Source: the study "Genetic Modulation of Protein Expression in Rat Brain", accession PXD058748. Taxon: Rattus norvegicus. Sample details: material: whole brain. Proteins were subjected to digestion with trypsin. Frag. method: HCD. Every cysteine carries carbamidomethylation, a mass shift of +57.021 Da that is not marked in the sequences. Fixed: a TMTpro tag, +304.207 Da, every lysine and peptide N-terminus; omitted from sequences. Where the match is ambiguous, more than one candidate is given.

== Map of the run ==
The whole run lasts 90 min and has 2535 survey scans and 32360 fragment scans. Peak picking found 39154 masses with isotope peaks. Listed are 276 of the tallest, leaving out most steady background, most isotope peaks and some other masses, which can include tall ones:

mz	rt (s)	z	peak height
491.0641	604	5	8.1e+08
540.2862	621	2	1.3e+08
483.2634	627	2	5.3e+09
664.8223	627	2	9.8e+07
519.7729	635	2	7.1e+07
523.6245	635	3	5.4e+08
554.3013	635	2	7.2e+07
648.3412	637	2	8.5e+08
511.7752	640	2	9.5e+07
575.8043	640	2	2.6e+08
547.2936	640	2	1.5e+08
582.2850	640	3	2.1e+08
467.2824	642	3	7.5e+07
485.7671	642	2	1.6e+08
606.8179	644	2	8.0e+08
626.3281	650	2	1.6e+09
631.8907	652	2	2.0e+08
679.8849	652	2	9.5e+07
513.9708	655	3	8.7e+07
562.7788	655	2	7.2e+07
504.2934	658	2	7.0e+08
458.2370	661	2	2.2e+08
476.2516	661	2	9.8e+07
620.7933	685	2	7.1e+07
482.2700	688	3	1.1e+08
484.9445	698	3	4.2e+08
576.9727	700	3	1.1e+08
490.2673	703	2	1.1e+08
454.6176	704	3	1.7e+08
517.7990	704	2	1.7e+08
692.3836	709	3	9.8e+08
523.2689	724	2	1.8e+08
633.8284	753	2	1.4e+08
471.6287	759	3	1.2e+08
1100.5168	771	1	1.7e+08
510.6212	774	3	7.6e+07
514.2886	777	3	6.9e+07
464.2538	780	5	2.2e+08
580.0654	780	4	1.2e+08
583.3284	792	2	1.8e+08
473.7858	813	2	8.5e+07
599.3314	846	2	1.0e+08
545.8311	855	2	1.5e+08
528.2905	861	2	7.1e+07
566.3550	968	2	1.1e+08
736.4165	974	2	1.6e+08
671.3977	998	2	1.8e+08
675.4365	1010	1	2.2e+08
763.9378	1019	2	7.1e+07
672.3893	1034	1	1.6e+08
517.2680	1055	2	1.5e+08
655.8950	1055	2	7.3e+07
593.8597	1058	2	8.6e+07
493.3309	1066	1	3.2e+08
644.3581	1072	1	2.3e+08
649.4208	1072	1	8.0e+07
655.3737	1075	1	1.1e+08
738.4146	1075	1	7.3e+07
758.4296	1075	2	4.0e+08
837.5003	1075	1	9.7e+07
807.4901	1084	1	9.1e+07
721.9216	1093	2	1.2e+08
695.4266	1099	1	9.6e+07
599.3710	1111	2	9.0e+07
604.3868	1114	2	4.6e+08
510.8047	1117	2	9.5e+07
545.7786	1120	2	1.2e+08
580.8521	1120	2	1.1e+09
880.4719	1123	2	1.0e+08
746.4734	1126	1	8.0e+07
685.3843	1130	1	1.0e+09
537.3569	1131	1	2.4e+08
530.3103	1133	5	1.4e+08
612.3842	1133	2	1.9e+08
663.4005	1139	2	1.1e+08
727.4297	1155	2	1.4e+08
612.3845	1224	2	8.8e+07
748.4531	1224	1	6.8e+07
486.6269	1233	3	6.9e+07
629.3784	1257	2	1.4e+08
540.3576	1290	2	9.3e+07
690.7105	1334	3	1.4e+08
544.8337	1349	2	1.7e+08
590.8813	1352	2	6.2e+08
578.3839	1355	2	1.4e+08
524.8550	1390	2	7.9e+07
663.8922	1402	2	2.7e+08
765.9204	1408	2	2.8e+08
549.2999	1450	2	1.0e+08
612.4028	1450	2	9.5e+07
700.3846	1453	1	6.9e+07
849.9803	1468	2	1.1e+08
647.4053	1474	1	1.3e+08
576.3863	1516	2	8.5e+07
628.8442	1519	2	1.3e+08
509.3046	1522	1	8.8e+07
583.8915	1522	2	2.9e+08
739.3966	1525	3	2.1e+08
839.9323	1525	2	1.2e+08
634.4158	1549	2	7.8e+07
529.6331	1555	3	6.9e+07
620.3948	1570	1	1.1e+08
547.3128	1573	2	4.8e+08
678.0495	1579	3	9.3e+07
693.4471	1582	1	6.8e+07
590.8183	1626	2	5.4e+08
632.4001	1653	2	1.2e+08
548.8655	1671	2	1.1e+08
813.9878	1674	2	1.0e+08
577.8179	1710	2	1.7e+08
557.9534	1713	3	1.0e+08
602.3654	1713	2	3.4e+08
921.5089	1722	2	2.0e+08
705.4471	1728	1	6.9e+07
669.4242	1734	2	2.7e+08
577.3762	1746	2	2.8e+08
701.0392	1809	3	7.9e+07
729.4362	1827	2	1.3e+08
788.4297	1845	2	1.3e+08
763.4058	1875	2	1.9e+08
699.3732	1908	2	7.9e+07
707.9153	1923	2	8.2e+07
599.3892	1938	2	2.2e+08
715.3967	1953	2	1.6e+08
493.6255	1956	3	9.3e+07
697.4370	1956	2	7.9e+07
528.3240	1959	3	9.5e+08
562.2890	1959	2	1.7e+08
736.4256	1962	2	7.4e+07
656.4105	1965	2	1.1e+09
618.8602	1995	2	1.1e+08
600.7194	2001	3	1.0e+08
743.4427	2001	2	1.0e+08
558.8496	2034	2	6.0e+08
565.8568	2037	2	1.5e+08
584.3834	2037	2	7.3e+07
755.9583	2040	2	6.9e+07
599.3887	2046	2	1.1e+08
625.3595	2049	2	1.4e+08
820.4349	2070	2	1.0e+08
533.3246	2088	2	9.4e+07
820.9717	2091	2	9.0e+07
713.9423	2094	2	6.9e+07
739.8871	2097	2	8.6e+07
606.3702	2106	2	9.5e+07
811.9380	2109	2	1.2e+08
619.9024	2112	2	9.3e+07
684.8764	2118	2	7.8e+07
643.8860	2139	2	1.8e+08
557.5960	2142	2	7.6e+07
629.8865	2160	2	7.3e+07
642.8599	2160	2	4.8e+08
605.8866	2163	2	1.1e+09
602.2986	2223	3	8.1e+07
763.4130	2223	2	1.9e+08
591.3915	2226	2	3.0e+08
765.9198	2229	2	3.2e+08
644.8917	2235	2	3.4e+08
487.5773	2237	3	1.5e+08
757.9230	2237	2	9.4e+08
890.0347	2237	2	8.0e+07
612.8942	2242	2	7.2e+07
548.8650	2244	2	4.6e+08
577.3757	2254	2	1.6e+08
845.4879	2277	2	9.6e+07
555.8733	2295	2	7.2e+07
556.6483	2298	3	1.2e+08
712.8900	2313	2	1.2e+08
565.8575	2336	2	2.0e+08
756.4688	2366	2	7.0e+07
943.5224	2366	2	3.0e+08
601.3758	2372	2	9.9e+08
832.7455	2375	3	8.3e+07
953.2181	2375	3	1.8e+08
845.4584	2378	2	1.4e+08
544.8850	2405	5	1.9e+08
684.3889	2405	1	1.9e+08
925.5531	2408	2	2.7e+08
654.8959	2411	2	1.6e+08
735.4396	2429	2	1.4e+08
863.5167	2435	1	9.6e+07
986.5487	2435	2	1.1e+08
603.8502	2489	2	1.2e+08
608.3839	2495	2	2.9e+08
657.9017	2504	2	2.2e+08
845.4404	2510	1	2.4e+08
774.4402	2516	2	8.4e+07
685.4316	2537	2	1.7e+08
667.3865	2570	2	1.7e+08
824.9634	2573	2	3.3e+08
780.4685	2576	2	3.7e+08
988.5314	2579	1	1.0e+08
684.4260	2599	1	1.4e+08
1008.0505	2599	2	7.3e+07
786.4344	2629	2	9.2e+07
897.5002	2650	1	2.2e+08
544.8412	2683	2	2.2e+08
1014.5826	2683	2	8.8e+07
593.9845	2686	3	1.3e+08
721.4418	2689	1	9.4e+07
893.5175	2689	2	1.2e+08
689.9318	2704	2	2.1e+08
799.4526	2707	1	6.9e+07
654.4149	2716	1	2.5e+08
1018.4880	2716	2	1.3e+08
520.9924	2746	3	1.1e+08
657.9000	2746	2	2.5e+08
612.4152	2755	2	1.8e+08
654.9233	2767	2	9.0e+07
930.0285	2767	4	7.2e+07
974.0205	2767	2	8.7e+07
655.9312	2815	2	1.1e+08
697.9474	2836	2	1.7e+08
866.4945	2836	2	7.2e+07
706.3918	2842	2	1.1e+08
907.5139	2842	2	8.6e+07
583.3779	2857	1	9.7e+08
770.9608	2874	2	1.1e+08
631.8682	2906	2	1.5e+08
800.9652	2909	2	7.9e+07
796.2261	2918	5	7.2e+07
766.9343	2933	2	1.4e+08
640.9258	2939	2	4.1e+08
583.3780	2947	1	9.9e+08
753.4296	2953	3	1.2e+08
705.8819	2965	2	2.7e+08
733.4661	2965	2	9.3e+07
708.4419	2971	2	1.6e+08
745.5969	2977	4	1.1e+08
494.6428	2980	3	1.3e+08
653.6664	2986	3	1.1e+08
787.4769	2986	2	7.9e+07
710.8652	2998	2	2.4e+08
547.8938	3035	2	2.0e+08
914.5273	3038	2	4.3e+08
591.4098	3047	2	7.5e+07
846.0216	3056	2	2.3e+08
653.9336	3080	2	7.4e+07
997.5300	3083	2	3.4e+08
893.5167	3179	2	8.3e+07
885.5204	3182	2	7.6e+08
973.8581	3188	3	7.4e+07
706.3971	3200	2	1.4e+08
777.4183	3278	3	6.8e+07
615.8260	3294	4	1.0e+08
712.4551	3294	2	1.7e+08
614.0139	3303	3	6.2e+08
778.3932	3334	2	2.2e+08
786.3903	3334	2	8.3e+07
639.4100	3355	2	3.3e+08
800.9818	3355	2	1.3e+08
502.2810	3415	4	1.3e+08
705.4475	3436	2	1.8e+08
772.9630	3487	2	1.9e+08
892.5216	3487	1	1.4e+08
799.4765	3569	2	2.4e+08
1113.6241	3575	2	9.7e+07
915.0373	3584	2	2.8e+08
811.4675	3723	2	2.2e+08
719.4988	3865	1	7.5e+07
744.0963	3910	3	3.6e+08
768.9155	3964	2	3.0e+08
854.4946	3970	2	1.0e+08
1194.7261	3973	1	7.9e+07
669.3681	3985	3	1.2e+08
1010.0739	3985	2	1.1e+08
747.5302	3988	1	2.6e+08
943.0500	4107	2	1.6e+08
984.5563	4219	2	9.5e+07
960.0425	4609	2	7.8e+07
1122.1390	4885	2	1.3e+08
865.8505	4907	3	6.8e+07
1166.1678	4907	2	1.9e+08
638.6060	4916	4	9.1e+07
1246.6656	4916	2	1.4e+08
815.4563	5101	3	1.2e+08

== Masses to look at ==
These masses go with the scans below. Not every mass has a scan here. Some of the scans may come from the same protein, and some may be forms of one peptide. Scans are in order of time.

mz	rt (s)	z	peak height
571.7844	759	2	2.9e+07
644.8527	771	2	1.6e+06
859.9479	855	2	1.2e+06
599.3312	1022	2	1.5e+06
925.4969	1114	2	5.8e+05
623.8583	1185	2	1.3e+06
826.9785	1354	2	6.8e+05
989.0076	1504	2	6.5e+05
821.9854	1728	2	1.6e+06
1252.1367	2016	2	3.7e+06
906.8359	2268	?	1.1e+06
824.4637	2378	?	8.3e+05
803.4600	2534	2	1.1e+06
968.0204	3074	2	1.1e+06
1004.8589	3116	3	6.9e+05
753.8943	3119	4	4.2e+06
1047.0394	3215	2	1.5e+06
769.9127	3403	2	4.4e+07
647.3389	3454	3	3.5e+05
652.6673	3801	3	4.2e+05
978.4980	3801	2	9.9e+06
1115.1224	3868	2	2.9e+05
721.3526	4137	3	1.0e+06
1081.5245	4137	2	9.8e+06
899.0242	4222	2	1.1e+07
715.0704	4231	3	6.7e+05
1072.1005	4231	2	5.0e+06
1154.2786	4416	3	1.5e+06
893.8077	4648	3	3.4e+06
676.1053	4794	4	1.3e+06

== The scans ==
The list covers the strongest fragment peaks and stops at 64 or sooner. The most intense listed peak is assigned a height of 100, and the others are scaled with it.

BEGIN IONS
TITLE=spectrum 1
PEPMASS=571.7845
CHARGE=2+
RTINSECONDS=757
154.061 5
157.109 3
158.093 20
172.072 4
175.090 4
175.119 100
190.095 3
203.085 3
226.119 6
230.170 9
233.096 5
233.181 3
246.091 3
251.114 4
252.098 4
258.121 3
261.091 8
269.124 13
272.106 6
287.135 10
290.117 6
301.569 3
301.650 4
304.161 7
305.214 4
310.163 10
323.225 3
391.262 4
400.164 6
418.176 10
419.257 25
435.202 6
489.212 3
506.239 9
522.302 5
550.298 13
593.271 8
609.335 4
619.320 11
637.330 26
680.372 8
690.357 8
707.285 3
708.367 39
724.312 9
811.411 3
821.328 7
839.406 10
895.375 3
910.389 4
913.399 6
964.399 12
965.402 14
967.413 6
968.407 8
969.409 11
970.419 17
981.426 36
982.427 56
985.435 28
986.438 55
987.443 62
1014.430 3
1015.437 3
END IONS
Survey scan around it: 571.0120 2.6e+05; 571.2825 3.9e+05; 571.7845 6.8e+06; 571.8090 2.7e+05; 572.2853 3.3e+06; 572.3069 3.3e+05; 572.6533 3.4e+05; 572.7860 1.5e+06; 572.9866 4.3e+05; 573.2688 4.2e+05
Call: NMSAMER [confident, 99%]
From: Actin-related protein 2/3 complex subunit 1A (Arpc1a, Q99PD4)
Assignments: y1 = 175.119 | y2 = 304.161 | y3 = 435.202 | y4 = 506.239 | y5 = 593.271 | y6 = 724.312 | b1 = 419.257 | b2 = 550.298 | b3 = 637.330 | b4 = 708.367 | b5 = 839.406 | y1-18 = 157.109 | y1-17 = 158.093 | y2-17 = 287.135 | y3-17 = 418.176 | y4-17 = 489.212 | y6-17 = 707.285 | b3-18 = 619.320 | b4-18 = 690.357 | a1 = 391.262 | a2 = 522.302 | a3 = 609.335 | a4 = 680.372 | a5 = 811.411 | AM-28 internal = 175.090 | AM internal = 203.085 | ME-28 internal = 233.096 | ME internal = 261.091 | MSA-18 internal = 272.106 | MSA internal = 290.117 | whole tag = 305.214

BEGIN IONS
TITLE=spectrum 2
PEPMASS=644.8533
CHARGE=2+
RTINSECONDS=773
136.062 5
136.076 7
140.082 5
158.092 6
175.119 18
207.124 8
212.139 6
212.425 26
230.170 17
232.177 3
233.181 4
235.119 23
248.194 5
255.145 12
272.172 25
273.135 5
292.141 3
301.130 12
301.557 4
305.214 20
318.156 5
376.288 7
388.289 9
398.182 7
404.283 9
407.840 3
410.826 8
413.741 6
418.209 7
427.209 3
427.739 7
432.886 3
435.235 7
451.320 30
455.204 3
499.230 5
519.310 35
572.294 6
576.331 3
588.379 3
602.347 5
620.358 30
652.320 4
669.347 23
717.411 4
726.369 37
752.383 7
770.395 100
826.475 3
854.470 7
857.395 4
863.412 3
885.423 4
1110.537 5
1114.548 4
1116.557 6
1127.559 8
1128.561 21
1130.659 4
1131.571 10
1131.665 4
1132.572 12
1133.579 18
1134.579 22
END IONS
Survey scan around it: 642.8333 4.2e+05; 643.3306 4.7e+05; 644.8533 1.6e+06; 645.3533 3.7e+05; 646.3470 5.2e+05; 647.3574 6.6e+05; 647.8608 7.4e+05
Call: VDTPHYPR [confident, 99%]
From: Protein kinase C delta type (Prkcd, P09215)
Assignments: y1 = 175.119 | y2 = 272.172 | y3 = 435.235 | y4 = 572.294 | y5 = 669.347 | y6 = 770.395 | y7 = 885.423 | b1 = 404.283 | b2 = 519.310 | b3 = 620.358 | b4 = 717.411 | b5 = 854.470 | b5^2+ = 427.739 | y1-17 = 158.092 | y2-17 = 255.145 | y3-17 = 418.209 | y5-17 = 652.320 | y6-18 = 752.383 | b3-18 = 602.347 | a1 = 376.288 | a5 = 826.475 | PH-28 internal = 207.124 | PH internal = 235.119 | HY-28 internal = 273.135 | HY internal = 301.130 | PHY internal = 398.182 | TPHY internal = 499.230 | immonium Y = 136.076 | whole tag = 305.214

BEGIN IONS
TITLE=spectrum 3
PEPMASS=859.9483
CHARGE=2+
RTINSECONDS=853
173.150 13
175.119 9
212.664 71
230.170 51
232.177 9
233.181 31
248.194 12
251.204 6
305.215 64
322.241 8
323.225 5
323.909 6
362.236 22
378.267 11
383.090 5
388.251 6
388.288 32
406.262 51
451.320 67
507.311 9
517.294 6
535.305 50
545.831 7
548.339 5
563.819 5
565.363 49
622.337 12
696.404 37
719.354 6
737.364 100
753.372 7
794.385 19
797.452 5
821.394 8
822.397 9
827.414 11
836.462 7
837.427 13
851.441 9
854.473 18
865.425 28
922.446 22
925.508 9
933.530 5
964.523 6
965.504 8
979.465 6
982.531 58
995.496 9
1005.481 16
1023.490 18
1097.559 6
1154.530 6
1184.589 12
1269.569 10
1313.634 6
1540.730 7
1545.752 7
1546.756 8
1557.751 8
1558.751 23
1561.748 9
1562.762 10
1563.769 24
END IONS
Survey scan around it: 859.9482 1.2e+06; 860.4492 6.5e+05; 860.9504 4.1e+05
Call: TESDGAGTMNK [confident, 99%]
From: Numb-like protein (Numbl, A1L1I3)
Assignments: y1 = 451.320 | y2 = 565.363 | y3 = 696.404 | y4 = 797.452 | y5 = 854.473 | y6 = 925.508 | y7 = 982.531 | y8 = 1097.559 | y9 = 1184.589 | y10 = 1313.634 | b1 = 406.262 | b2 = 535.305 | b3 = 622.337 | b4 = 737.364 | b5 = 794.385 | b6 = 865.425 | b7 = 922.446 | b8 = 1023.490 | b9 = 1154.530 | y2-17 = 548.339 | y5-18 = 836.462 | y7-18 = 964.523 | y7-17 = 965.504 | b2-18 = 517.294 | b4-18 = 719.354 | b8-18 = 1005.481 | a1 = 378.267 | a2 = 507.311 | a6 = 837.427 | a8 = 995.496 | p-17^2+ = 851.441 | whole tag = 305.215

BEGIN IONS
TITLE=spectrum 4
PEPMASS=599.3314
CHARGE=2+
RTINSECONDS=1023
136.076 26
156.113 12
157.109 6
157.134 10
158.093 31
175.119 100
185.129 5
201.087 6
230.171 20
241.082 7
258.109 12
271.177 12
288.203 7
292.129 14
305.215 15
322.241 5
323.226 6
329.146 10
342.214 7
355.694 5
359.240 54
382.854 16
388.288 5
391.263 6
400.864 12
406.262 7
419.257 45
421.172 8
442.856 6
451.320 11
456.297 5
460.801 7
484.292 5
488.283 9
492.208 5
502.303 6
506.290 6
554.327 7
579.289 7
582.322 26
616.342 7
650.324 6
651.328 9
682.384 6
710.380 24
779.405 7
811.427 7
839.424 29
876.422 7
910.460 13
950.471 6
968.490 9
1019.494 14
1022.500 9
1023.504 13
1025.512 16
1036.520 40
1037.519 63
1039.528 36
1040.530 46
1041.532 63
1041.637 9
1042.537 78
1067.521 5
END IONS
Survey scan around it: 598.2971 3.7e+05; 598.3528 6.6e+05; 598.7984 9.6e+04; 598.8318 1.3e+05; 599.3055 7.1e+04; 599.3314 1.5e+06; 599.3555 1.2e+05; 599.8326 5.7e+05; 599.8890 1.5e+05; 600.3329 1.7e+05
Call: NYQEALR [confident, 99%]
From: Vacuolar protein sorting-associated protein 11 homolog (Vps11, D3ZTB4)
Assignments: y1 = 175.119 | y2 = 288.203 | y3 = 359.240 | y4 = 488.283 | y5 = 616.342 | y6 = 779.405 | b1 = 419.257 | b2 = 582.322 | b3 = 710.380 | b4 = 839.424 | b5 = 910.460 | y1-18 = 157.109 | y1-17 = 158.093 | y2-17 = 271.177 | y3-17 = 342.214 | a1 = 391.263 | a2 = 554.327 | a3 = 682.384 | a4 = 811.427 | QEA internal = 329.146 | YQE internal = 421.172 | YQEA internal = 492.208 | immonium Y = 136.076 | whole tag = 305.215

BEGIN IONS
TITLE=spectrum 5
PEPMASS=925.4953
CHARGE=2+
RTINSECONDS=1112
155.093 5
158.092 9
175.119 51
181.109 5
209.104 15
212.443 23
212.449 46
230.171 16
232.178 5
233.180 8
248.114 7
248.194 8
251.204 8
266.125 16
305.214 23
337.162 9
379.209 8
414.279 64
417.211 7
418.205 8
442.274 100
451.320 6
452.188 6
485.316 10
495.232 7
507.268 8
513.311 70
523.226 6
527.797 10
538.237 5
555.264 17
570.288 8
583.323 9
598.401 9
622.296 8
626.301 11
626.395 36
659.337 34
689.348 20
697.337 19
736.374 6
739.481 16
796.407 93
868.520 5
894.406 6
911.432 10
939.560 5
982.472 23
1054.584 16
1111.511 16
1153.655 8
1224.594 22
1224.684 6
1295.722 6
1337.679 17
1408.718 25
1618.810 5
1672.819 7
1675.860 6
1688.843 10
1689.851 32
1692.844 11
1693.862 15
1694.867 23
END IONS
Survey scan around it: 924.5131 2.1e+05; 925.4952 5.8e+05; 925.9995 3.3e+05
Call: HALLEADVAAHQDR [confident, 99%]
From: Spectrin alpha chain, non-erythrocytic 1 (Sptan1, P16086)
Assignments: y1 = 175.119 | y3 = 418.205 | y4 = 555.264 | y5 = 626.301 | y6 = 697.337 | y7 = 796.407 | y8 = 911.432 | y9 = 982.472 | y10 = 1111.511 | y11 = 1224.594 | y12 = 1337.679 | y13 = 1408.718 | b1 = 442.274 | b2 = 513.311 | b3 = 626.395 | b4 = 739.481 | b5 = 868.520 | b6 = 939.560 | b7 = 1054.584 | b7^2+ = 527.797 | b8 = 1153.655 | b9 = 1224.684 | b10 = 1295.722 | b13 = 1675.860 | y1-17 = 158.092 | y4-17 = 538.237 | y8-17 = 894.406 | a1 = 414.279 | a2 = 485.316 | a3 = 598.401 | AH-28 internal = 181.109 | AH internal = 209.104 | HQ internal = 266.125 | AHQ internal = 337.162 | VAAH internal = 379.209 | AHQD internal = 452.188 | whole tag = 305.214

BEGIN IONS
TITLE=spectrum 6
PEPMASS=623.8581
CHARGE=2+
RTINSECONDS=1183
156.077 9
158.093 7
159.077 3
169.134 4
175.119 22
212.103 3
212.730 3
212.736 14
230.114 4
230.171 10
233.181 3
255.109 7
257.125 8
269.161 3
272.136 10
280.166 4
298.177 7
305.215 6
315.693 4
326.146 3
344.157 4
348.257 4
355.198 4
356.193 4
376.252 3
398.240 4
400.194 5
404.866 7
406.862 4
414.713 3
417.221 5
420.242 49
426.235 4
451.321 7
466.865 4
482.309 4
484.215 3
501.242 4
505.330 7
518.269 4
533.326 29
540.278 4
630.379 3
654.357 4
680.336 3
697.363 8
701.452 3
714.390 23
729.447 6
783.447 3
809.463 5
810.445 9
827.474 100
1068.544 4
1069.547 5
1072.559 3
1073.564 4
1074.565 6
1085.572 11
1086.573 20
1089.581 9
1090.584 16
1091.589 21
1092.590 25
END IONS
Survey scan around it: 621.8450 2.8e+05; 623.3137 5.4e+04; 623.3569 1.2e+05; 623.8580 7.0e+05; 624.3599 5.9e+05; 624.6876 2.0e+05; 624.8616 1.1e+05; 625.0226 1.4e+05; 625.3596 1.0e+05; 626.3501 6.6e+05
Call: DIPVTGANR [confident, 99%]
From: Ubiquitin-protein ligase E3C (Ube3c, D3ZHB7)
Assignments: y1 = 175.119 | y4 = 417.221 | y5 = 518.269 | y7 = 714.390 | y8 = 827.474 | b1 = 420.242 | b2 = 533.326 | b3 = 630.379 | b4 = 729.447 | y1-17 = 158.093 | y2-17 = 272.136 | y4-17 = 400.194 | y5-17 = 501.242 | y7-17 = 697.363 | y8-18 = 809.463 | y8-17 = 810.445 | a2 = 505.330 | a4 = 701.452 | TG internal = 159.077 | TGA-18 internal = 212.103 | TGA internal = 230.114 | PVT-18 internal = 280.166 | PVT internal = 298.177 | TGAN internal = 344.157 | PVTG internal = 355.198 | PVTGA internal = 426.235 | PVTGAN internal = 540.278 | whole tag = 305.215

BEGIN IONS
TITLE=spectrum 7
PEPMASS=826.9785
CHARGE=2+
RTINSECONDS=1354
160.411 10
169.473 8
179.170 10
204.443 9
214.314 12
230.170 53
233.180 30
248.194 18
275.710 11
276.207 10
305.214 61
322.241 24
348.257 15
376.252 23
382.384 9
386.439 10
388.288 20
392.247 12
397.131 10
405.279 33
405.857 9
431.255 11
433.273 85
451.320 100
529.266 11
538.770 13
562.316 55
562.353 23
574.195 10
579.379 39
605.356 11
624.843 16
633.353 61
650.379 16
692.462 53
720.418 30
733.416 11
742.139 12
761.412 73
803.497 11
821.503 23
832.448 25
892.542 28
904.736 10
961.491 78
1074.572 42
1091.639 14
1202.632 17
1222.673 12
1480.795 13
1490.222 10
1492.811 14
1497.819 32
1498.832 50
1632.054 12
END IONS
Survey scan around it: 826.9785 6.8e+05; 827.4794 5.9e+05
Call: QEAQAEIQK [confident, 99%]
From: Diaphanous-related formin 2 (Diaph2, A0A8I5ZUN2)
Assignments: y1 = 451.320 | y2 = 579.379 | y3 = 692.462 | y4 = 821.503 | y5 = 892.542 | y7 = 1091.639 | b1 = 433.273 | b2 = 562.316 | b3 = 633.353 | b4 = 761.412 | b5 = 832.448 | b6 = 961.491 | b7 = 1074.572 | b8 = 1202.632 | y2-17 = 562.353 | y4-18 = 803.497 | a1 = 405.279 | a3 = 605.356 | a4 = 733.416 | whole tag = 305.214

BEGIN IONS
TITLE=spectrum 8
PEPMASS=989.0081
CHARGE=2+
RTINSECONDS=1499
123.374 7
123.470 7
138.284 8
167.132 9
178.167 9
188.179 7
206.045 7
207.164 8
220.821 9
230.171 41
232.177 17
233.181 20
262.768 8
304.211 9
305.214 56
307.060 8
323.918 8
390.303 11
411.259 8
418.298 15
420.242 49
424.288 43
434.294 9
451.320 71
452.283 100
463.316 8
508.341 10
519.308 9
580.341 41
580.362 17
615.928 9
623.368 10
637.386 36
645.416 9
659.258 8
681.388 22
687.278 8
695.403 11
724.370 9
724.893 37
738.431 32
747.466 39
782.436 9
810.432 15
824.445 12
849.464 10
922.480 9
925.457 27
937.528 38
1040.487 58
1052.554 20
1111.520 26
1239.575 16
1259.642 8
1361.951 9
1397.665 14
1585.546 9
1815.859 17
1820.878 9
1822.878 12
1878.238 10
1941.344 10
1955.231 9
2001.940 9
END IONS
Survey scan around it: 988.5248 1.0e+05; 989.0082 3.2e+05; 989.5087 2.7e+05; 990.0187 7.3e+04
Call: FQTEDDAQTGEK [confident, 99%]
From: Scribble planar cell polarity protein (Scrib, A0ABK0LKA1)
Assignments: y1 = 451.320 | y2 = 580.362 | y3 = 637.386 | y4 = 738.431 | y6 = 937.528 | y7 = 1052.554 | b1 = 452.283 | b2 = 580.341 | b3 = 681.388 | b4 = 810.432 | b5 = 925.457 | b6 = 1040.487 | b7 = 1111.520 | b8 = 1239.575 | y1-17 = 434.294 | y5-17 = 849.464 | a1 = 424.288 | a4 = 782.436 | whole tag = 305.214

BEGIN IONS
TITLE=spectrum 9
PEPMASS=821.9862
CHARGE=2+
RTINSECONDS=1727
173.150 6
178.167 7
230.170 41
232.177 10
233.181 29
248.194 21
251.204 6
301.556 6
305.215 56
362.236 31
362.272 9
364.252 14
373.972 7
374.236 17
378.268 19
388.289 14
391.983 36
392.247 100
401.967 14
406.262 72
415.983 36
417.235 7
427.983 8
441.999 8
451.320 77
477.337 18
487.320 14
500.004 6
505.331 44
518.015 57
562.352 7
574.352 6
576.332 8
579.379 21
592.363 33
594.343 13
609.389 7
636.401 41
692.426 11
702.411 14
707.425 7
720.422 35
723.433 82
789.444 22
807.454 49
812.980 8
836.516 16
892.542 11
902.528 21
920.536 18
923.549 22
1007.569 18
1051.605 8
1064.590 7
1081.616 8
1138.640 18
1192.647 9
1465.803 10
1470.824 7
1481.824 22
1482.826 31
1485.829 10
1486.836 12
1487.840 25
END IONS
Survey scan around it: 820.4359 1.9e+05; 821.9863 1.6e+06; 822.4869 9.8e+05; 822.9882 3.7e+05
Call: SISQSISGQK [confident, 99%]
From: GATA zinc finger domain containing 2B (Gatad2b, A0A0G2JZR6)
Assignments: y1 = 451.320 | y2 = 579.379 | y3 = 636.401 | y4 = 723.433 | y5 = 836.516 | y6 = 923.549 | y7 = 1051.605 | y8 = 1138.640 | b1 = 392.247 | b2 = 505.331 | b3 = 592.363 | b4 = 720.422 | b5 = 807.454 | b6 = 920.536 | b7 = 1007.569 | b8 = 1064.590 | b9 = 1192.647 | y2-17 = 562.352 | b2-18 = 487.320 | b3-18 = 574.352 | b4-18 = 702.411 | b5-18 = 789.444 | b6-18 = 902.528 | a1 = 364.252 | a2 = 477.337 | a4 = 692.426 | a6 = 892.542 | p-18^2+ = 812.980 | whole tag = 305.215

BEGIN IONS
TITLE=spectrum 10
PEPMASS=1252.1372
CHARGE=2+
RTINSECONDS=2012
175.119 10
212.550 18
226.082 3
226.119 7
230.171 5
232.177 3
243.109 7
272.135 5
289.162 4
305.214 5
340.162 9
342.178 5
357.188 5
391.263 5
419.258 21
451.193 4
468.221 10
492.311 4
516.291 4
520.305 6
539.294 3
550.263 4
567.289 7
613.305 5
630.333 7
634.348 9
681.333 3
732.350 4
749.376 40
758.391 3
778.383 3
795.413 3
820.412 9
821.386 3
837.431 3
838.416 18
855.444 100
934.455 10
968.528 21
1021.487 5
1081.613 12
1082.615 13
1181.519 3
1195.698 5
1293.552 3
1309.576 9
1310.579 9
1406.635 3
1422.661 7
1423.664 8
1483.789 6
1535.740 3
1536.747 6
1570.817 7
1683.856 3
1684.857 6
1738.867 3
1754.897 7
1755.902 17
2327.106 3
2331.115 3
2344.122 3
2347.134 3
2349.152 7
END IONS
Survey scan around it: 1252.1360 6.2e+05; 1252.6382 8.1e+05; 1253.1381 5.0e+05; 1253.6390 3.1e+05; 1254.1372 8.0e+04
Call: NTNDANSCQIIIPQNQVNR [confident, 99%]
From: Rab GDP dissociation inhibitor alpha (Gdi1, P50398) (or a close relative)
Assignments: y1 = 175.119 | y2 = 289.162 | y4 = 516.291 | y5 = 630.333 | y6 = 758.391 | y7 = 855.444 | y8 = 968.528 | y9 = 1081.613 | y14 = 1683.856 | y15 = 1754.897 | b1 = 419.258 | b2 = 520.305 | b3 = 634.348 | b4 = 749.376 | b5 = 820.412 | b6 = 934.455 | b7 = 1021.487 | b8 = 1181.519 | b9 = 1309.576 | b10 = 1422.661 | b11 = 1535.740 | y2-17 = 272.135 | y5-17 = 613.305 | y7-17 = 838.416 | b4-17 = 732.350 | a1 = 391.263 | a2 = 492.311 | PQ internal = 226.119 | QN internal = 243.109 | PQN internal = 340.162 | NQV internal = 342.178 | PQNQ internal = 468.221 | PQNQV internal = 567.289 | PQNQVN internal = 681.333 | whole tag = 305.214 | y9 13C = 1082.615 | b9 13C = 1310.579 | b10 13C = 1423.664 | b11 13C = 1536.747

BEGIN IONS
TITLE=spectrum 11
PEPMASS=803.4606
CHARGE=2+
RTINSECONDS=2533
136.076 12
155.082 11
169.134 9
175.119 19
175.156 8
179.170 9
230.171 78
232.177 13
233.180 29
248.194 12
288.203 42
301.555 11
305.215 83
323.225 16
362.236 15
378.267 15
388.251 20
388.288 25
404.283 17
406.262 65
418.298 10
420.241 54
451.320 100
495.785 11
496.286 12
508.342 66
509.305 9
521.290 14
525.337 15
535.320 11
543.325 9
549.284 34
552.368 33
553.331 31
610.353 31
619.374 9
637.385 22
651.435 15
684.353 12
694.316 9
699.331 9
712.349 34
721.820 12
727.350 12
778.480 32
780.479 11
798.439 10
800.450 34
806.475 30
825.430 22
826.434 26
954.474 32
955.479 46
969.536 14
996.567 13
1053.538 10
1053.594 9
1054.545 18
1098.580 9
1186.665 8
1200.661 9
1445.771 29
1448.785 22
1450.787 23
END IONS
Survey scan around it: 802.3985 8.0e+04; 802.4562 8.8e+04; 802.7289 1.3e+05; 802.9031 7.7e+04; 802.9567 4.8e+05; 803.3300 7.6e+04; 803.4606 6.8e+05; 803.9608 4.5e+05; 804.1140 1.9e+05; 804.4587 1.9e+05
Call: TFGPVYEGK [confident, 99%]
From: RNA helicase (Ddx50, D3ZG48)
Assignments: y1 = 451.320 | y2 = 508.342 | y3 = 637.385 | y4 = 800.450 | y6 = 996.567 | y7 = 1053.594 | y8 = 1200.661 | b1 = 406.262 | b2 = 553.331 | b3 = 610.353 | b5 = 806.475 | b6 = 969.536 | b7 = 1098.580 | y3-18 = 619.374 | b2-18 = 535.320 | a1 = 378.267 | a2 = 525.337 | a5 = 778.480 | immonium Y = 136.076 | whole tag = 305.215

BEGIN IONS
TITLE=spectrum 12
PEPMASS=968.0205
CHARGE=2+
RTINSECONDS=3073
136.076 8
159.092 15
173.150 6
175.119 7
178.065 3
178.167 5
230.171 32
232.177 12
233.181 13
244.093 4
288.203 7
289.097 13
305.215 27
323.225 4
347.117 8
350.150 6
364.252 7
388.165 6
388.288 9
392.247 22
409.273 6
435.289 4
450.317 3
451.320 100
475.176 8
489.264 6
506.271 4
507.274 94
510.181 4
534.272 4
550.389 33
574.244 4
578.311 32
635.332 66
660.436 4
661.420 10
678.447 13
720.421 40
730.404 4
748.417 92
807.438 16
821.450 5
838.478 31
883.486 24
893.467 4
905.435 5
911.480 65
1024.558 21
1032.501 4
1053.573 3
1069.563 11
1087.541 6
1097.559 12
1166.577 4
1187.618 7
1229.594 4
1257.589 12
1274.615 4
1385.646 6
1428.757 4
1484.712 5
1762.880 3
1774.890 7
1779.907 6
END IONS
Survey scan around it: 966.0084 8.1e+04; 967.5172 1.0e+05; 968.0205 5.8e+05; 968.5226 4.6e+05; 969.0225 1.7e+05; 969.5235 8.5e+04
Call: SDAGLYWCQVK [confident, 99%]
From: Tyrosine-protein kinase receptor TYRO3 (Tyro3, P55146)
Assignments: y1 = 451.320 | y2 = 550.389 | y3 = 678.447 | y4 = 838.478 | y5 = 1024.558 | y6 = 1187.618 | y9 = 1428.757 | b1 = 392.247 | b2 = 507.274 | b3 = 578.311 | b4 = 635.332 | b5 = 748.417 | b6 = 911.480 | b7 = 1097.559 | b8 = 1257.589 | b9 = 1385.646 | b10 = 1484.712 | y3-18 = 660.436 | y3-17 = 661.420 | y4-17 = 821.450 | b2-18 = 489.264 | b5-18 = 730.404 | b6-18 = 893.467 | a1 = 364.252 | a5 = 720.421 | a6 = 883.486 | a7 = 1069.563 | a8 = 1229.594 | DAG internal = 244.093 | CQ internal = 289.097 | WC internal = 347.117 | YW internal = 350.150 | CQV internal = 388.165 | WCQ internal = 475.176 | YWC internal = 510.181 | WCQV internal = 574.244 | immonium Y = 136.076 | immonium W = 159.092 | whole tag = 305.215

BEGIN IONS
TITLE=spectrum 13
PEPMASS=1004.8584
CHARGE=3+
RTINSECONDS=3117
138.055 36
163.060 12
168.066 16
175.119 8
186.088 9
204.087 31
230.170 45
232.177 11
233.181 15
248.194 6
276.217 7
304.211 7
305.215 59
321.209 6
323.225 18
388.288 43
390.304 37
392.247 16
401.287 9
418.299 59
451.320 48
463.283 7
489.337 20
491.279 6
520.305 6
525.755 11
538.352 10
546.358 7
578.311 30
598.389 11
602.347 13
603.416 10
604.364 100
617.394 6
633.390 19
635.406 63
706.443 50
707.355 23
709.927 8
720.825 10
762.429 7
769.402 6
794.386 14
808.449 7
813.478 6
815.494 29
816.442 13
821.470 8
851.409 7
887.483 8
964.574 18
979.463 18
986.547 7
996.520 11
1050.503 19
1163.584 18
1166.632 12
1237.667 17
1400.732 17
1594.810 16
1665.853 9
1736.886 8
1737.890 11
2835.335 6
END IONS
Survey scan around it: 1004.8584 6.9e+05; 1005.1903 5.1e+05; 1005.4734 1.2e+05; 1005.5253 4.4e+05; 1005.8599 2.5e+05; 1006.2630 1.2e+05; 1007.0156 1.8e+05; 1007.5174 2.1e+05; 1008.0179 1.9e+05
Call: SADESGQALLAAGHYASDEVREK [confident, 99%]
From: Spectrin alpha chain, non-erythrocytic 1 (Sptan1, P16086)
Assignments: y1 = 451.320 | y5 = 964.574 | y7 = 1166.632 | y8 = 1237.667 | y9 = 1400.732 | y10^2+ = 769.402 | y11 = 1594.810 | y12 = 1665.853 | y13 = 1736.886 | b1 = 392.247 | b2 = 463.283 | b3 = 578.311 | b4 = 707.355 | b5 = 794.386 | b6 = 851.409 | b7 = 979.463 | b8 = 1050.503 | b9 = 1163.584 | whole tag = 305.215 | y13 13C = 1737.890

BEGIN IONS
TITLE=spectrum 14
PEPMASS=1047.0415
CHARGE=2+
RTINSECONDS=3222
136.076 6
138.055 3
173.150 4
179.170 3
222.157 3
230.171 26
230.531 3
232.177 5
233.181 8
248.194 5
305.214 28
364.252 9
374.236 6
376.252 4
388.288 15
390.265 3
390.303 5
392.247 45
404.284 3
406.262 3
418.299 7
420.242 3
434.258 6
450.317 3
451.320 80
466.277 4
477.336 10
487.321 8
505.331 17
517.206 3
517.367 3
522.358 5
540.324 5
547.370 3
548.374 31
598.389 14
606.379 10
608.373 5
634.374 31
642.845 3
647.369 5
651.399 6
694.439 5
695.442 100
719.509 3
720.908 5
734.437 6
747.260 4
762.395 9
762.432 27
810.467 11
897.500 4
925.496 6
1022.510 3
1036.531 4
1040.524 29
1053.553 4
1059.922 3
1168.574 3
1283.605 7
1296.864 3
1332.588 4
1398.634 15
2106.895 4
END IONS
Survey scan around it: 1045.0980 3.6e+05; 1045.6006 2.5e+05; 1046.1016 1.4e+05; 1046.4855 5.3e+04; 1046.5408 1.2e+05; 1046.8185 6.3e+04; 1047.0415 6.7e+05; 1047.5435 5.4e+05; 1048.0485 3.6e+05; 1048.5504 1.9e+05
Call: SLEQYDQDDPFK [confident, 99%]
From: Epidermal growth factor receptor pathway substrate 15-like 1 (Eps15l1, A0A0G2QC53)
Assignments: y1 = 451.320 | y2 = 598.389 | y3 = 695.442 | y4 = 810.467 | y6 = 1053.553 | b1 = 392.247 | b2 = 505.331 | b3 = 634.374 | b4 = 762.432 | b5 = 925.496 | b6 = 1040.524 | b7 = 1168.574 | b8 = 1283.605 | b9 = 1398.634 | y6-17 = 1036.531 | b2-18 = 487.321 | b6-18 = 1022.510 | a1 = 364.252 | a2 = 477.336 | a3 = 606.379 | a4 = 734.437 | a5 = 897.500 | immonium Y = 136.076 | whole tag = 305.214

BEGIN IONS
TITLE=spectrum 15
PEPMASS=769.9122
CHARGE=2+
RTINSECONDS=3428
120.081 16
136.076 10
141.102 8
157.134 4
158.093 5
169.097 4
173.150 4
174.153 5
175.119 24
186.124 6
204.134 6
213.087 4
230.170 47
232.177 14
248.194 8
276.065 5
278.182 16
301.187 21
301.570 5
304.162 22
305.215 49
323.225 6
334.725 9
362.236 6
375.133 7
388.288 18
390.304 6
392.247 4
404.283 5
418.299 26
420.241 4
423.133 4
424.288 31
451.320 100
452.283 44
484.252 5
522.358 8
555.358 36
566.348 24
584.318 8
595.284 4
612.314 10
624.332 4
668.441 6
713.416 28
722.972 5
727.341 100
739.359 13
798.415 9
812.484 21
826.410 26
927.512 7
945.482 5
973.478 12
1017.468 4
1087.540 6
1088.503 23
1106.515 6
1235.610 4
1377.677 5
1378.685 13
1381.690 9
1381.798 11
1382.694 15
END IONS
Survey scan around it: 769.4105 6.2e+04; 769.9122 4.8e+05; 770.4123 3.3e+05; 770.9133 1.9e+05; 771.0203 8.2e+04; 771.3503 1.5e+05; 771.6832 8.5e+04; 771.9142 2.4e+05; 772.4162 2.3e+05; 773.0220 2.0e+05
Call: FCDVFDK [confident, 99%]
From: Vacuolar protein sorting-associated protein 11 homolog (Vps11, D3ZTB4)
Assignments: y1 = 451.320 | y2 = 566.348 | y3 = 713.416 | y4 = 812.484 | y5 = 927.512 | y6 = 1087.540 | b1 = 452.283 | b2 = 612.314 | b3 = 727.341 | b4 = 826.410 | b5 = 973.478 | b6 = 1088.503 | a1 = 424.288 | a2 = 584.318 | a4 = 798.415 | a5 = 945.482 | CD internal = 276.065 | CDV internal = 375.133 | immonium F = 120.081 | whole tag = 305.215

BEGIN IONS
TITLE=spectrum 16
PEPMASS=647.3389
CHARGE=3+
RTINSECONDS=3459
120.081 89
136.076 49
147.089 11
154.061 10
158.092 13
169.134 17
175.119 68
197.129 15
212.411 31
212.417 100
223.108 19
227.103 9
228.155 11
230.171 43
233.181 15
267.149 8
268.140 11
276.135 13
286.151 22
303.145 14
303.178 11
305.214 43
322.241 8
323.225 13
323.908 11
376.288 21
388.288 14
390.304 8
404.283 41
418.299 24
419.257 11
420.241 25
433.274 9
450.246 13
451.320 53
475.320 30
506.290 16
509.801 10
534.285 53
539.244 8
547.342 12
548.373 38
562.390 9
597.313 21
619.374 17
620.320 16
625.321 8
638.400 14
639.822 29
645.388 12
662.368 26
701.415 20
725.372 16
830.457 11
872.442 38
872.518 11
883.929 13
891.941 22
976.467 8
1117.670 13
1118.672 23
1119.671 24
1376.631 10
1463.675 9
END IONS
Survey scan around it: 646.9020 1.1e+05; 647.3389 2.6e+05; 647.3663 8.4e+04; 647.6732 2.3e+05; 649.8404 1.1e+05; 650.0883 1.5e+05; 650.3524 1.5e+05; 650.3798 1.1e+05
Call: LEDSYRFQFFQR [confident, 99%]
From: Spectrin alpha chain, non-erythrocytic 1 (Sptan1, P16086)
Assignments: y1 = 175.119 | y2 = 303.178 | y3 = 450.246 | y4 = 597.313 | y5 = 725.372 | y6 = 872.442 | y9^2+ = 639.822 | b1 = 418.299 | b2 = 547.342 | b3 = 662.368 | y1-17 = 158.092 | y2-17 = 286.151 | y10-17 = 1376.631 | a1 = 390.304 | immonium F = 120.081 | immonium Y = 136.076 | whole tag = 305.214

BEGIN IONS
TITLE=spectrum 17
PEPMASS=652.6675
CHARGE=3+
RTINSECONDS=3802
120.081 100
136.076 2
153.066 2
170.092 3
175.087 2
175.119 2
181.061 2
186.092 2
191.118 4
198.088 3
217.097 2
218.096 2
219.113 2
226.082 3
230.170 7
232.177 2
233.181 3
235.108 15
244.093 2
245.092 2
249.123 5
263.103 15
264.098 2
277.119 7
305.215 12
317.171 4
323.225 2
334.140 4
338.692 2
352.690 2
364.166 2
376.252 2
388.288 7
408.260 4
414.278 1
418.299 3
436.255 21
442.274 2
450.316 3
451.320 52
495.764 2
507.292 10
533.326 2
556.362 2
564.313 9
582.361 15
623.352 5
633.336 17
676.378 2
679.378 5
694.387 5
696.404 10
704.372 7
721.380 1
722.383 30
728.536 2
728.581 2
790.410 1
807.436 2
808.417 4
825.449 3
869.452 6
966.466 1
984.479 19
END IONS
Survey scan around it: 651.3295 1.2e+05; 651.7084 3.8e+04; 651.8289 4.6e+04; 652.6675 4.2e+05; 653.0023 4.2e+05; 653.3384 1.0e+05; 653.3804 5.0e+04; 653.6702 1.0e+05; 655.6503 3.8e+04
Call: MAGSAFDFENMK [confident, 99%]
From: Rab GDP dissociation inhibitor alpha (Gdi1, P50398)
Assignments: y1 = 451.320 | y2 = 582.361 | y3 = 696.404 | y4 = 825.449 | b1 = 436.255 | b2 = 507.292 | b3 = 564.313 | b5 = 722.383 | b6 = 869.452 | b7 = 984.479 | y3-17 = 679.378 | y4-18 = 807.436 | y4-17 = 808.417 | b4-18 = 633.336 | b5-18 = 704.372 | b7-18 = 966.466 | a1 = 408.260 | a5 = 694.387 | AF-28 internal = 191.118 | AF internal = 219.113 | EN-18 internal = 226.082 | FD-28 internal = 235.108 | EN internal = 244.093 | FE-28 internal = 249.123 | FD internal = 263.103 | FE internal = 277.119 | AFD internal = 334.140 | immonium F = 120.081 | whole tag = 305.215

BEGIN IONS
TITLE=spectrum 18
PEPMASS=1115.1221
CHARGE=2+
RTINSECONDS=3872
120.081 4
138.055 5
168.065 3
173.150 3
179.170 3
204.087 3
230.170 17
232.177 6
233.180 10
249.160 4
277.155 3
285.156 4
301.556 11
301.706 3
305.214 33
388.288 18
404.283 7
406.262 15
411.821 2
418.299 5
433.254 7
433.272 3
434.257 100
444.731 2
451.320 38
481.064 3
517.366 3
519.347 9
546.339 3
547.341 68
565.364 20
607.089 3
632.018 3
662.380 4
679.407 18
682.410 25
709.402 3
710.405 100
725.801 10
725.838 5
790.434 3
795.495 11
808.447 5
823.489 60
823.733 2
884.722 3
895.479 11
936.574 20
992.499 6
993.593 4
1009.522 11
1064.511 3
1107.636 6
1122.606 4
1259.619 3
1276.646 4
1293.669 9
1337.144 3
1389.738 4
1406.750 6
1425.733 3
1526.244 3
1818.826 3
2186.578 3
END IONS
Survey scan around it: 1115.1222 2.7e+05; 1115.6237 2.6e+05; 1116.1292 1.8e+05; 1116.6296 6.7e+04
Call: ELYLIGNLNSENNK [confident, 99%]
From: Volume-regulated anion channel subunit LRRC8D (Lrrc8d, Q5U308)
Assignments: y1 = 451.320 | y2 = 565.364 | y3 = 679.407 | y4 = 808.447 | y5 = 895.479 | y6 = 1009.522 | y7 = 1122.606 | y9 = 1293.669 | y10 = 1406.750 | b1 = 434.257 | b2 = 547.341 | b3 = 710.405 | b4 = 823.489 | b5 = 936.574 | b6 = 993.593 | b7 = 1107.636 | y3-17 = 662.380 | y4-18 = 790.434 | y6-17 = 992.499 | y9-17 = 1276.646 | y10-17 = 1389.738 | a1 = 406.262 | a2 = 519.347 | a3 = 682.410 | a4 = 795.495 | LY-28 internal = 249.160 | LY internal = 277.155 | IGN internal = 285.156 | whole tag = 305.214

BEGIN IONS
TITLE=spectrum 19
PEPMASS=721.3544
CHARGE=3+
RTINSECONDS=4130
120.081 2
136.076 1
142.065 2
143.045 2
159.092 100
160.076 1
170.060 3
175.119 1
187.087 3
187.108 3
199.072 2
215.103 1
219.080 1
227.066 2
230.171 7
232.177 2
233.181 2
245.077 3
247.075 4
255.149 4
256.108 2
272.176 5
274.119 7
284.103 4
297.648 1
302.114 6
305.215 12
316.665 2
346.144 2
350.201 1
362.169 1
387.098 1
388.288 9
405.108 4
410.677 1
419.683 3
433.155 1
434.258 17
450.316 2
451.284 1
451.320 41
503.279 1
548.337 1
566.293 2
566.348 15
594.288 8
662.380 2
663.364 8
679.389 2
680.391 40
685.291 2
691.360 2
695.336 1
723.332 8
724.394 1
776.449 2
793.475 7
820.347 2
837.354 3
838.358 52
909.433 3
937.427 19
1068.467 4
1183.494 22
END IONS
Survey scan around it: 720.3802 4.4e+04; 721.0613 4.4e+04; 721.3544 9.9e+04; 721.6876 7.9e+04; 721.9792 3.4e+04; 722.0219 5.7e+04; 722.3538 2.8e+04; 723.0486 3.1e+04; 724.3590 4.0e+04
Call: ECEDVMDWINDK [confident, 99%]
From: Spectrin alpha chain, non-erythrocytic 1 (Sptan1, P16086)
Assignments: y1 = 451.320 | y2 = 566.348 | y3 = 680.391 | y4 = 793.475 | b1 = 434.258 | b2 = 594.288 | b3 = 723.332 | b4 = 838.358 | b5 = 937.427 | b6 = 1068.467 | b7 = 1183.494 | y2-18 = 548.337 | y3-18 = 662.380 | y3-17 = 663.364 | y4-17 = 776.449 | b4-18 = 820.347 | a2 = 566.293 | a3 = 695.336 | a5 = 909.433 | DV-28 internal = 187.108 | DV internal = 215.103 | MD-28 internal = 219.080 | ED-18 internal = 227.066 | ED internal = 245.077 | MD internal = 247.075 | DW-28 internal = 274.119 | DW internal = 302.114 | DVM internal = 346.144 | CED-18 internal = 387.098 | CED internal = 405.108 | MDW internal = 433.155 | immonium W = 159.092 | whole tag = 305.215

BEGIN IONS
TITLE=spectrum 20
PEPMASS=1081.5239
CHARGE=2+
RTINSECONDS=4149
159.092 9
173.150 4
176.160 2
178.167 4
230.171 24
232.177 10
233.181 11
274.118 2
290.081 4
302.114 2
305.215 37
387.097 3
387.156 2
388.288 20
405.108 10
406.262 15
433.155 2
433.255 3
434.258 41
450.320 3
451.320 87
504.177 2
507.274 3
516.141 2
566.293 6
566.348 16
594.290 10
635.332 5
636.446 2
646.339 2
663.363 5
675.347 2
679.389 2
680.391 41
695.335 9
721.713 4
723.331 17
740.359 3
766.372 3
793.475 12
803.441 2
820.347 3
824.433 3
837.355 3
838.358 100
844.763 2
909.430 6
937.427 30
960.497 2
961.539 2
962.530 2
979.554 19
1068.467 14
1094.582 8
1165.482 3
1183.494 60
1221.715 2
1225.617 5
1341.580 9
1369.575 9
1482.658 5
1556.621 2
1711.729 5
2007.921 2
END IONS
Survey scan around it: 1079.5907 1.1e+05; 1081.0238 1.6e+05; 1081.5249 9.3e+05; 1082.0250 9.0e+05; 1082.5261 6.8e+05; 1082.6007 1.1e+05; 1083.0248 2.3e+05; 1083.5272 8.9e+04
The same neutral mass as scan 19, in a different charge state and at about the same time. Shared peaks include that scan's b4, b5, b6, b7, y1, y2, y3 and y4.
Call: ECEDVMDWINDK [confident, 99%]
From: Spectrin alpha chain, non-erythrocytic 1 (Sptan1, P16086)
Assignments: y1 = 451.320 | y2 = 566.348 | y3 = 680.391 | y4 = 793.475 | y5 = 979.554 | y6 = 1094.582 | y7 = 1225.617 | b1 = 434.258 | b2 = 594.290 | b3 = 723.331 | b4 = 838.358 | b5 = 937.427 | b6 = 1068.467 | b7 = 1183.494 | b8 = 1369.575 | b9 = 1482.658 | b11 = 1711.729 | y3-17 = 663.363 | y5-18 = 961.539 | y5-17 = 962.530 | b4-18 = 820.347 | b7-18 = 1165.482 | a1 = 406.262 | a2 = 566.293 | a3 = 695.335 | a5 = 909.430 | a8 = 1341.580 | DW-28 internal = 274.118 | CE internal = 290.081 | DW internal = 302.114 | CED-18 internal = 387.097 | CED internal = 405.108 | MDW internal = 433.155 | CEDV internal = 504.177 | immonium W = 159.092 | whole tag = 305.215

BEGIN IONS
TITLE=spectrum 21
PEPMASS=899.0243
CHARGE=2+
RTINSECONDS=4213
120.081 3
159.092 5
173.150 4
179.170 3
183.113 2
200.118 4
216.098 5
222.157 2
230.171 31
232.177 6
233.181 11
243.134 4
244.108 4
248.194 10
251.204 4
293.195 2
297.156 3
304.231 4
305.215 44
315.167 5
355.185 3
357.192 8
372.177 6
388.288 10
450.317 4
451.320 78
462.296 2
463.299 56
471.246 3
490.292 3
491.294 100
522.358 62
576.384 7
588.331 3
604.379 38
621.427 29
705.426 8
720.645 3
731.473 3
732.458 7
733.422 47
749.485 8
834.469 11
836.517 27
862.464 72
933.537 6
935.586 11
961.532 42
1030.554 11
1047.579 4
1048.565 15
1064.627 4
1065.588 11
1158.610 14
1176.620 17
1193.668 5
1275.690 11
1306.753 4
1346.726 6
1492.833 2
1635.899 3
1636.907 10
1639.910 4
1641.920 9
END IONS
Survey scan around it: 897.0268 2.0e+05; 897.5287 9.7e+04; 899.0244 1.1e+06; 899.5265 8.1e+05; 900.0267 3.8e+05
Call: WLEEVSQVAK [confident, 99%]
From: Numb-like protein (Numbl, A1L1I3)
Assignments: y1 = 451.320 | y2 = 522.358 | y3 = 621.427 | y4 = 749.485 | y5 = 836.517 | y6 = 935.586 | y7 = 1064.627 | y8 = 1193.668 | y9 = 1306.753 | b1 = 491.294 | b2 = 604.379 | b3 = 733.422 | b4 = 862.464 | b5 = 961.532 | b6 = 1048.565 | b7 = 1176.620 | b8 = 1275.690 | b9 = 1346.726 | y4-18 = 731.473 | y4-17 = 732.458 | y8-18^2+ = 588.331 | b6-18 = 1030.554 | b7-18 = 1158.610 | a1 = 463.299 | a2 = 576.384 | a3 = 705.426 | a4 = 834.469 | a5 = 933.537 | SQ internal = 216.098 | LE internal = 243.134 | VSQ-18 internal = 297.156 | VSQ internal = 315.167 | LEE internal = 372.177 | LEEV internal = 471.246 | immonium W = 159.092 | whole tag = 305.215

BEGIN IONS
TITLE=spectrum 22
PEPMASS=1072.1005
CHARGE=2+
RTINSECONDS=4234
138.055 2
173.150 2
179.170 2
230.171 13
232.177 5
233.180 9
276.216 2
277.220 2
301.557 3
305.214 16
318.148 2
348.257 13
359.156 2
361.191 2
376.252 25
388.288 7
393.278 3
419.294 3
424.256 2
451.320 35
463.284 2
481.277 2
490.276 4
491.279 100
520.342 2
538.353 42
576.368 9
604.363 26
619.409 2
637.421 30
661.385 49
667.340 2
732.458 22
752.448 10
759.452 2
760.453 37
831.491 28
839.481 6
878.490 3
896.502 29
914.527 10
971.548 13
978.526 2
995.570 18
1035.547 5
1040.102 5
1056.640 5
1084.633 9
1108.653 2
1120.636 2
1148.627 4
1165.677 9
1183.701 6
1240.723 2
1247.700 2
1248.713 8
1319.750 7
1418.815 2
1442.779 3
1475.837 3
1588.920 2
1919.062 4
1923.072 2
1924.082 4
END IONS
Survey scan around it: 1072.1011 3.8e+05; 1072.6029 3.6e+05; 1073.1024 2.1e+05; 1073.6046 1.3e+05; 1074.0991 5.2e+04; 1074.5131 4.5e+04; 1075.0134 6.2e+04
Call: ADIGVAM[+15.9949]GIVGSDVSK [confident, 99%]
From: Sodium/potassium-transporting ATPase subunit alpha-1 (Atp1a1, P06685)
Assignments: y1 = 451.320 | y2 = 538.353 | y3 = 637.421 | y4 = 752.448 | y5 = 839.481 | y6 = 896.502 | y7 = 995.570 | y8 = 1108.653 | y9 = 1165.677 | b1 = 376.252 | b2 = 491.279 | b3 = 604.363 | b4 = 661.385 | b5 = 760.453 | b6 = 831.491 | b7 = 978.526 | b8 = 1035.547 | b9 = 1148.627 | b10 = 1247.700 | y2-18 = 520.342 | y3-18 = 619.409 | y6-18 = 878.490 | y10-64 = 1248.713 | y11-64 = 1319.750 | y12-64 = 1418.815 | y13-64 = 1475.837 | y14-64 = 1588.920 | b7-64 = 914.527 | b8-64 = 971.548 | b9-64 = 1084.633 | b10-64 = 1183.701 | b11-64 = 1240.723 | b13-64 = 1442.779 | a1 = 348.257 | a2 = 463.284 | a3 = 576.368 | a5 = 732.458 | a9 = 1120.636 | p-64^2+ = 1040.102 | VAM[+15.9949] internal = 318.148 | VGSD internal = 359.156 | whole tag = 305.214

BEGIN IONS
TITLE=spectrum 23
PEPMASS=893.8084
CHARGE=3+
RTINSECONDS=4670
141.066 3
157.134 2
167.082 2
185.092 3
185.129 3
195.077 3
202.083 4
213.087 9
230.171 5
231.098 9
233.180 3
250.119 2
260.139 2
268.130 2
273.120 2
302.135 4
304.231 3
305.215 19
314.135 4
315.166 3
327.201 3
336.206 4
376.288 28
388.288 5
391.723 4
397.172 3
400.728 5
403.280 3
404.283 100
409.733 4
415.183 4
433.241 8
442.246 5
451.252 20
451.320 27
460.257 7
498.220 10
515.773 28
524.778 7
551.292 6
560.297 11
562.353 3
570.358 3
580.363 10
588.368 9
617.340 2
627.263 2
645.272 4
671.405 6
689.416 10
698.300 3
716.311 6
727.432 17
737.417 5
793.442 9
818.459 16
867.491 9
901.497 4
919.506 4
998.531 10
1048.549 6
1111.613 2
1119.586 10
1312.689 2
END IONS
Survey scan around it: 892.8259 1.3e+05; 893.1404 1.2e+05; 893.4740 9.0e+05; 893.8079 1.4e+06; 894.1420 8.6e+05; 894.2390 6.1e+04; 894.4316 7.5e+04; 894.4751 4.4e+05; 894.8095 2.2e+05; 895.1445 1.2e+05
Call: VPSTETEALASNLM[+15.9949]GMFEK [tentative, 60%] / VPSTETEALASNLMGM[+15.9949]FEK [doubtful, 25%]
Localization is not certain.
From: Rab GDP dissociation inhibitor alpha (Gdi1, P50398)
Assignments for the first candidate: y1 = 451.320 | y2 = 580.363 | y3 = 727.432 | b1 = 404.283 | b3 = 588.368 | b4 = 689.416 | b5 = 818.459 | b6 = 919.506 | b7 = 1048.549 | b8 = 1119.586 | y2-18 = 562.353 | y6-64 = 998.531 | y7-64 = 1111.613 | y9-64 = 1312.689 | b3-18 = 570.358 | b4-18 = 671.405 | b6-18 = 901.497 | a1 = 376.288 | AL-28 internal = 157.134 | PS-18 internal = 167.082 | PS internal = 185.092 | AL internal = 185.129 | SN internal = 202.083 | TE-18 internal = 213.087 | TE internal = 231.098 | ASN internal = 273.120 | TEA internal = 302.135 | SNL internal = 315.166 | PSTE internal = 415.183 | PSTETE internal = 645.272 | whole tag = 305.215

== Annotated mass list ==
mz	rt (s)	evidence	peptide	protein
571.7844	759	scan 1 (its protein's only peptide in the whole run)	NMSAMER	Arpc1a (rests on one peptide)
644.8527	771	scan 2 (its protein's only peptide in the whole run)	VDTPHYPR	Prkcd (rests on one peptide)
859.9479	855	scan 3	TESDGAGTMNK	Numbl
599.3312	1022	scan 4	NYQEALR	Vps11
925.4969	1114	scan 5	HALLEADVAAHQDR	Sptan1
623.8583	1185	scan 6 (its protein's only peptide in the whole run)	DIPVTGANR	Ube3c (rests on one peptide)
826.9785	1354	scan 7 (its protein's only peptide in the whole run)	QEAQAEIQK	Diaph2 (rests on one peptide)
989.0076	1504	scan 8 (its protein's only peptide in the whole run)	FQTEDDAQTGEK	Scrib (rests on one peptide)
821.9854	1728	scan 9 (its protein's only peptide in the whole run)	SISQSISGQK	Gatad2b (rests on one peptide)
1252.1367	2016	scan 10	NTNDANSCQIIIPQNQVNR	Gdi1 (or a close relative)
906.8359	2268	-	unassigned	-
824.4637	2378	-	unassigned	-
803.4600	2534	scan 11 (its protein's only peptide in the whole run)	TFGPVYEGK	Ddx50 (rests on one peptide)
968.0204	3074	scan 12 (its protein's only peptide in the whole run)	SDAGLYWCQVK	Tyro3 (rests on one peptide)
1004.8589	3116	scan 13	SADESGQALLAAGHYASDEVREK	Sptan1
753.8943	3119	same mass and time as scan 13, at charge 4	SADESGQALLAAGHYASDEVREK	Sptan1
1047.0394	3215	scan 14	SLEQYDQDDPFK	Eps15l1
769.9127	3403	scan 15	FCDVFDK	Vps11
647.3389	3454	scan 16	LEDSYRFQFFQR	Sptan1
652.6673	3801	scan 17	MAGSAFDFENMK	Gdi1
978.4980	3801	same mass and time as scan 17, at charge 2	MAGSAFDFENMK	Gdi1
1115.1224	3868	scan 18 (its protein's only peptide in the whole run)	ELYLIGNLNSENNK	Lrrc8d (rests on one peptide)
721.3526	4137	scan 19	ECEDVMDWINDK	Sptan1
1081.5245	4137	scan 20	ECEDVMDWINDK	Sptan1
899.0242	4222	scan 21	WLEEVSQVAK	Numbl
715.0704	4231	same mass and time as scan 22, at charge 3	ADIGVAM[+15.9949]GIVGSDVSK	Atp1a1
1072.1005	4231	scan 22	ADIGVAM[+15.9949]GIVGSDVSK	Atp1a1
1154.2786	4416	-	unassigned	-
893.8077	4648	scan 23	VPSTETEALASNLM[+15.9949]GMFEK (site uncertain)	Gdi1
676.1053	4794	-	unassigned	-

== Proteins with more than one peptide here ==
- Scans 3 and 21: 2 peptides of Numb-like protein (Numbl, A1L1I3). These scans cover residues 34-44 and 416-425 of its 614 residues.
- Scans 4 and 15: 2 peptides of Vacuolar protein sorting-associated protein 11 homolog (Vps11, D3ZTB4). These scans cover residues 525-531 and 659-665 of its 941 residues.
- Scans 5, 13, 16, 19 and 20: 4 peptides of Spectrin alpha chain, non-erythrocytic 1 (Sptan1, P16086). These scans cover residues 40-51, 157-168, 419-441 and 720-733 of its 2472 residues.
- Scans 10, 17 and 23: 3 peptides of Rab GDP dissociation inhibitor alpha (Gdi1, P50398). These scans cover residues 119-137, 310-328 and 424-435 of its 447 residues. 1 of the peptides could also come from a close relative.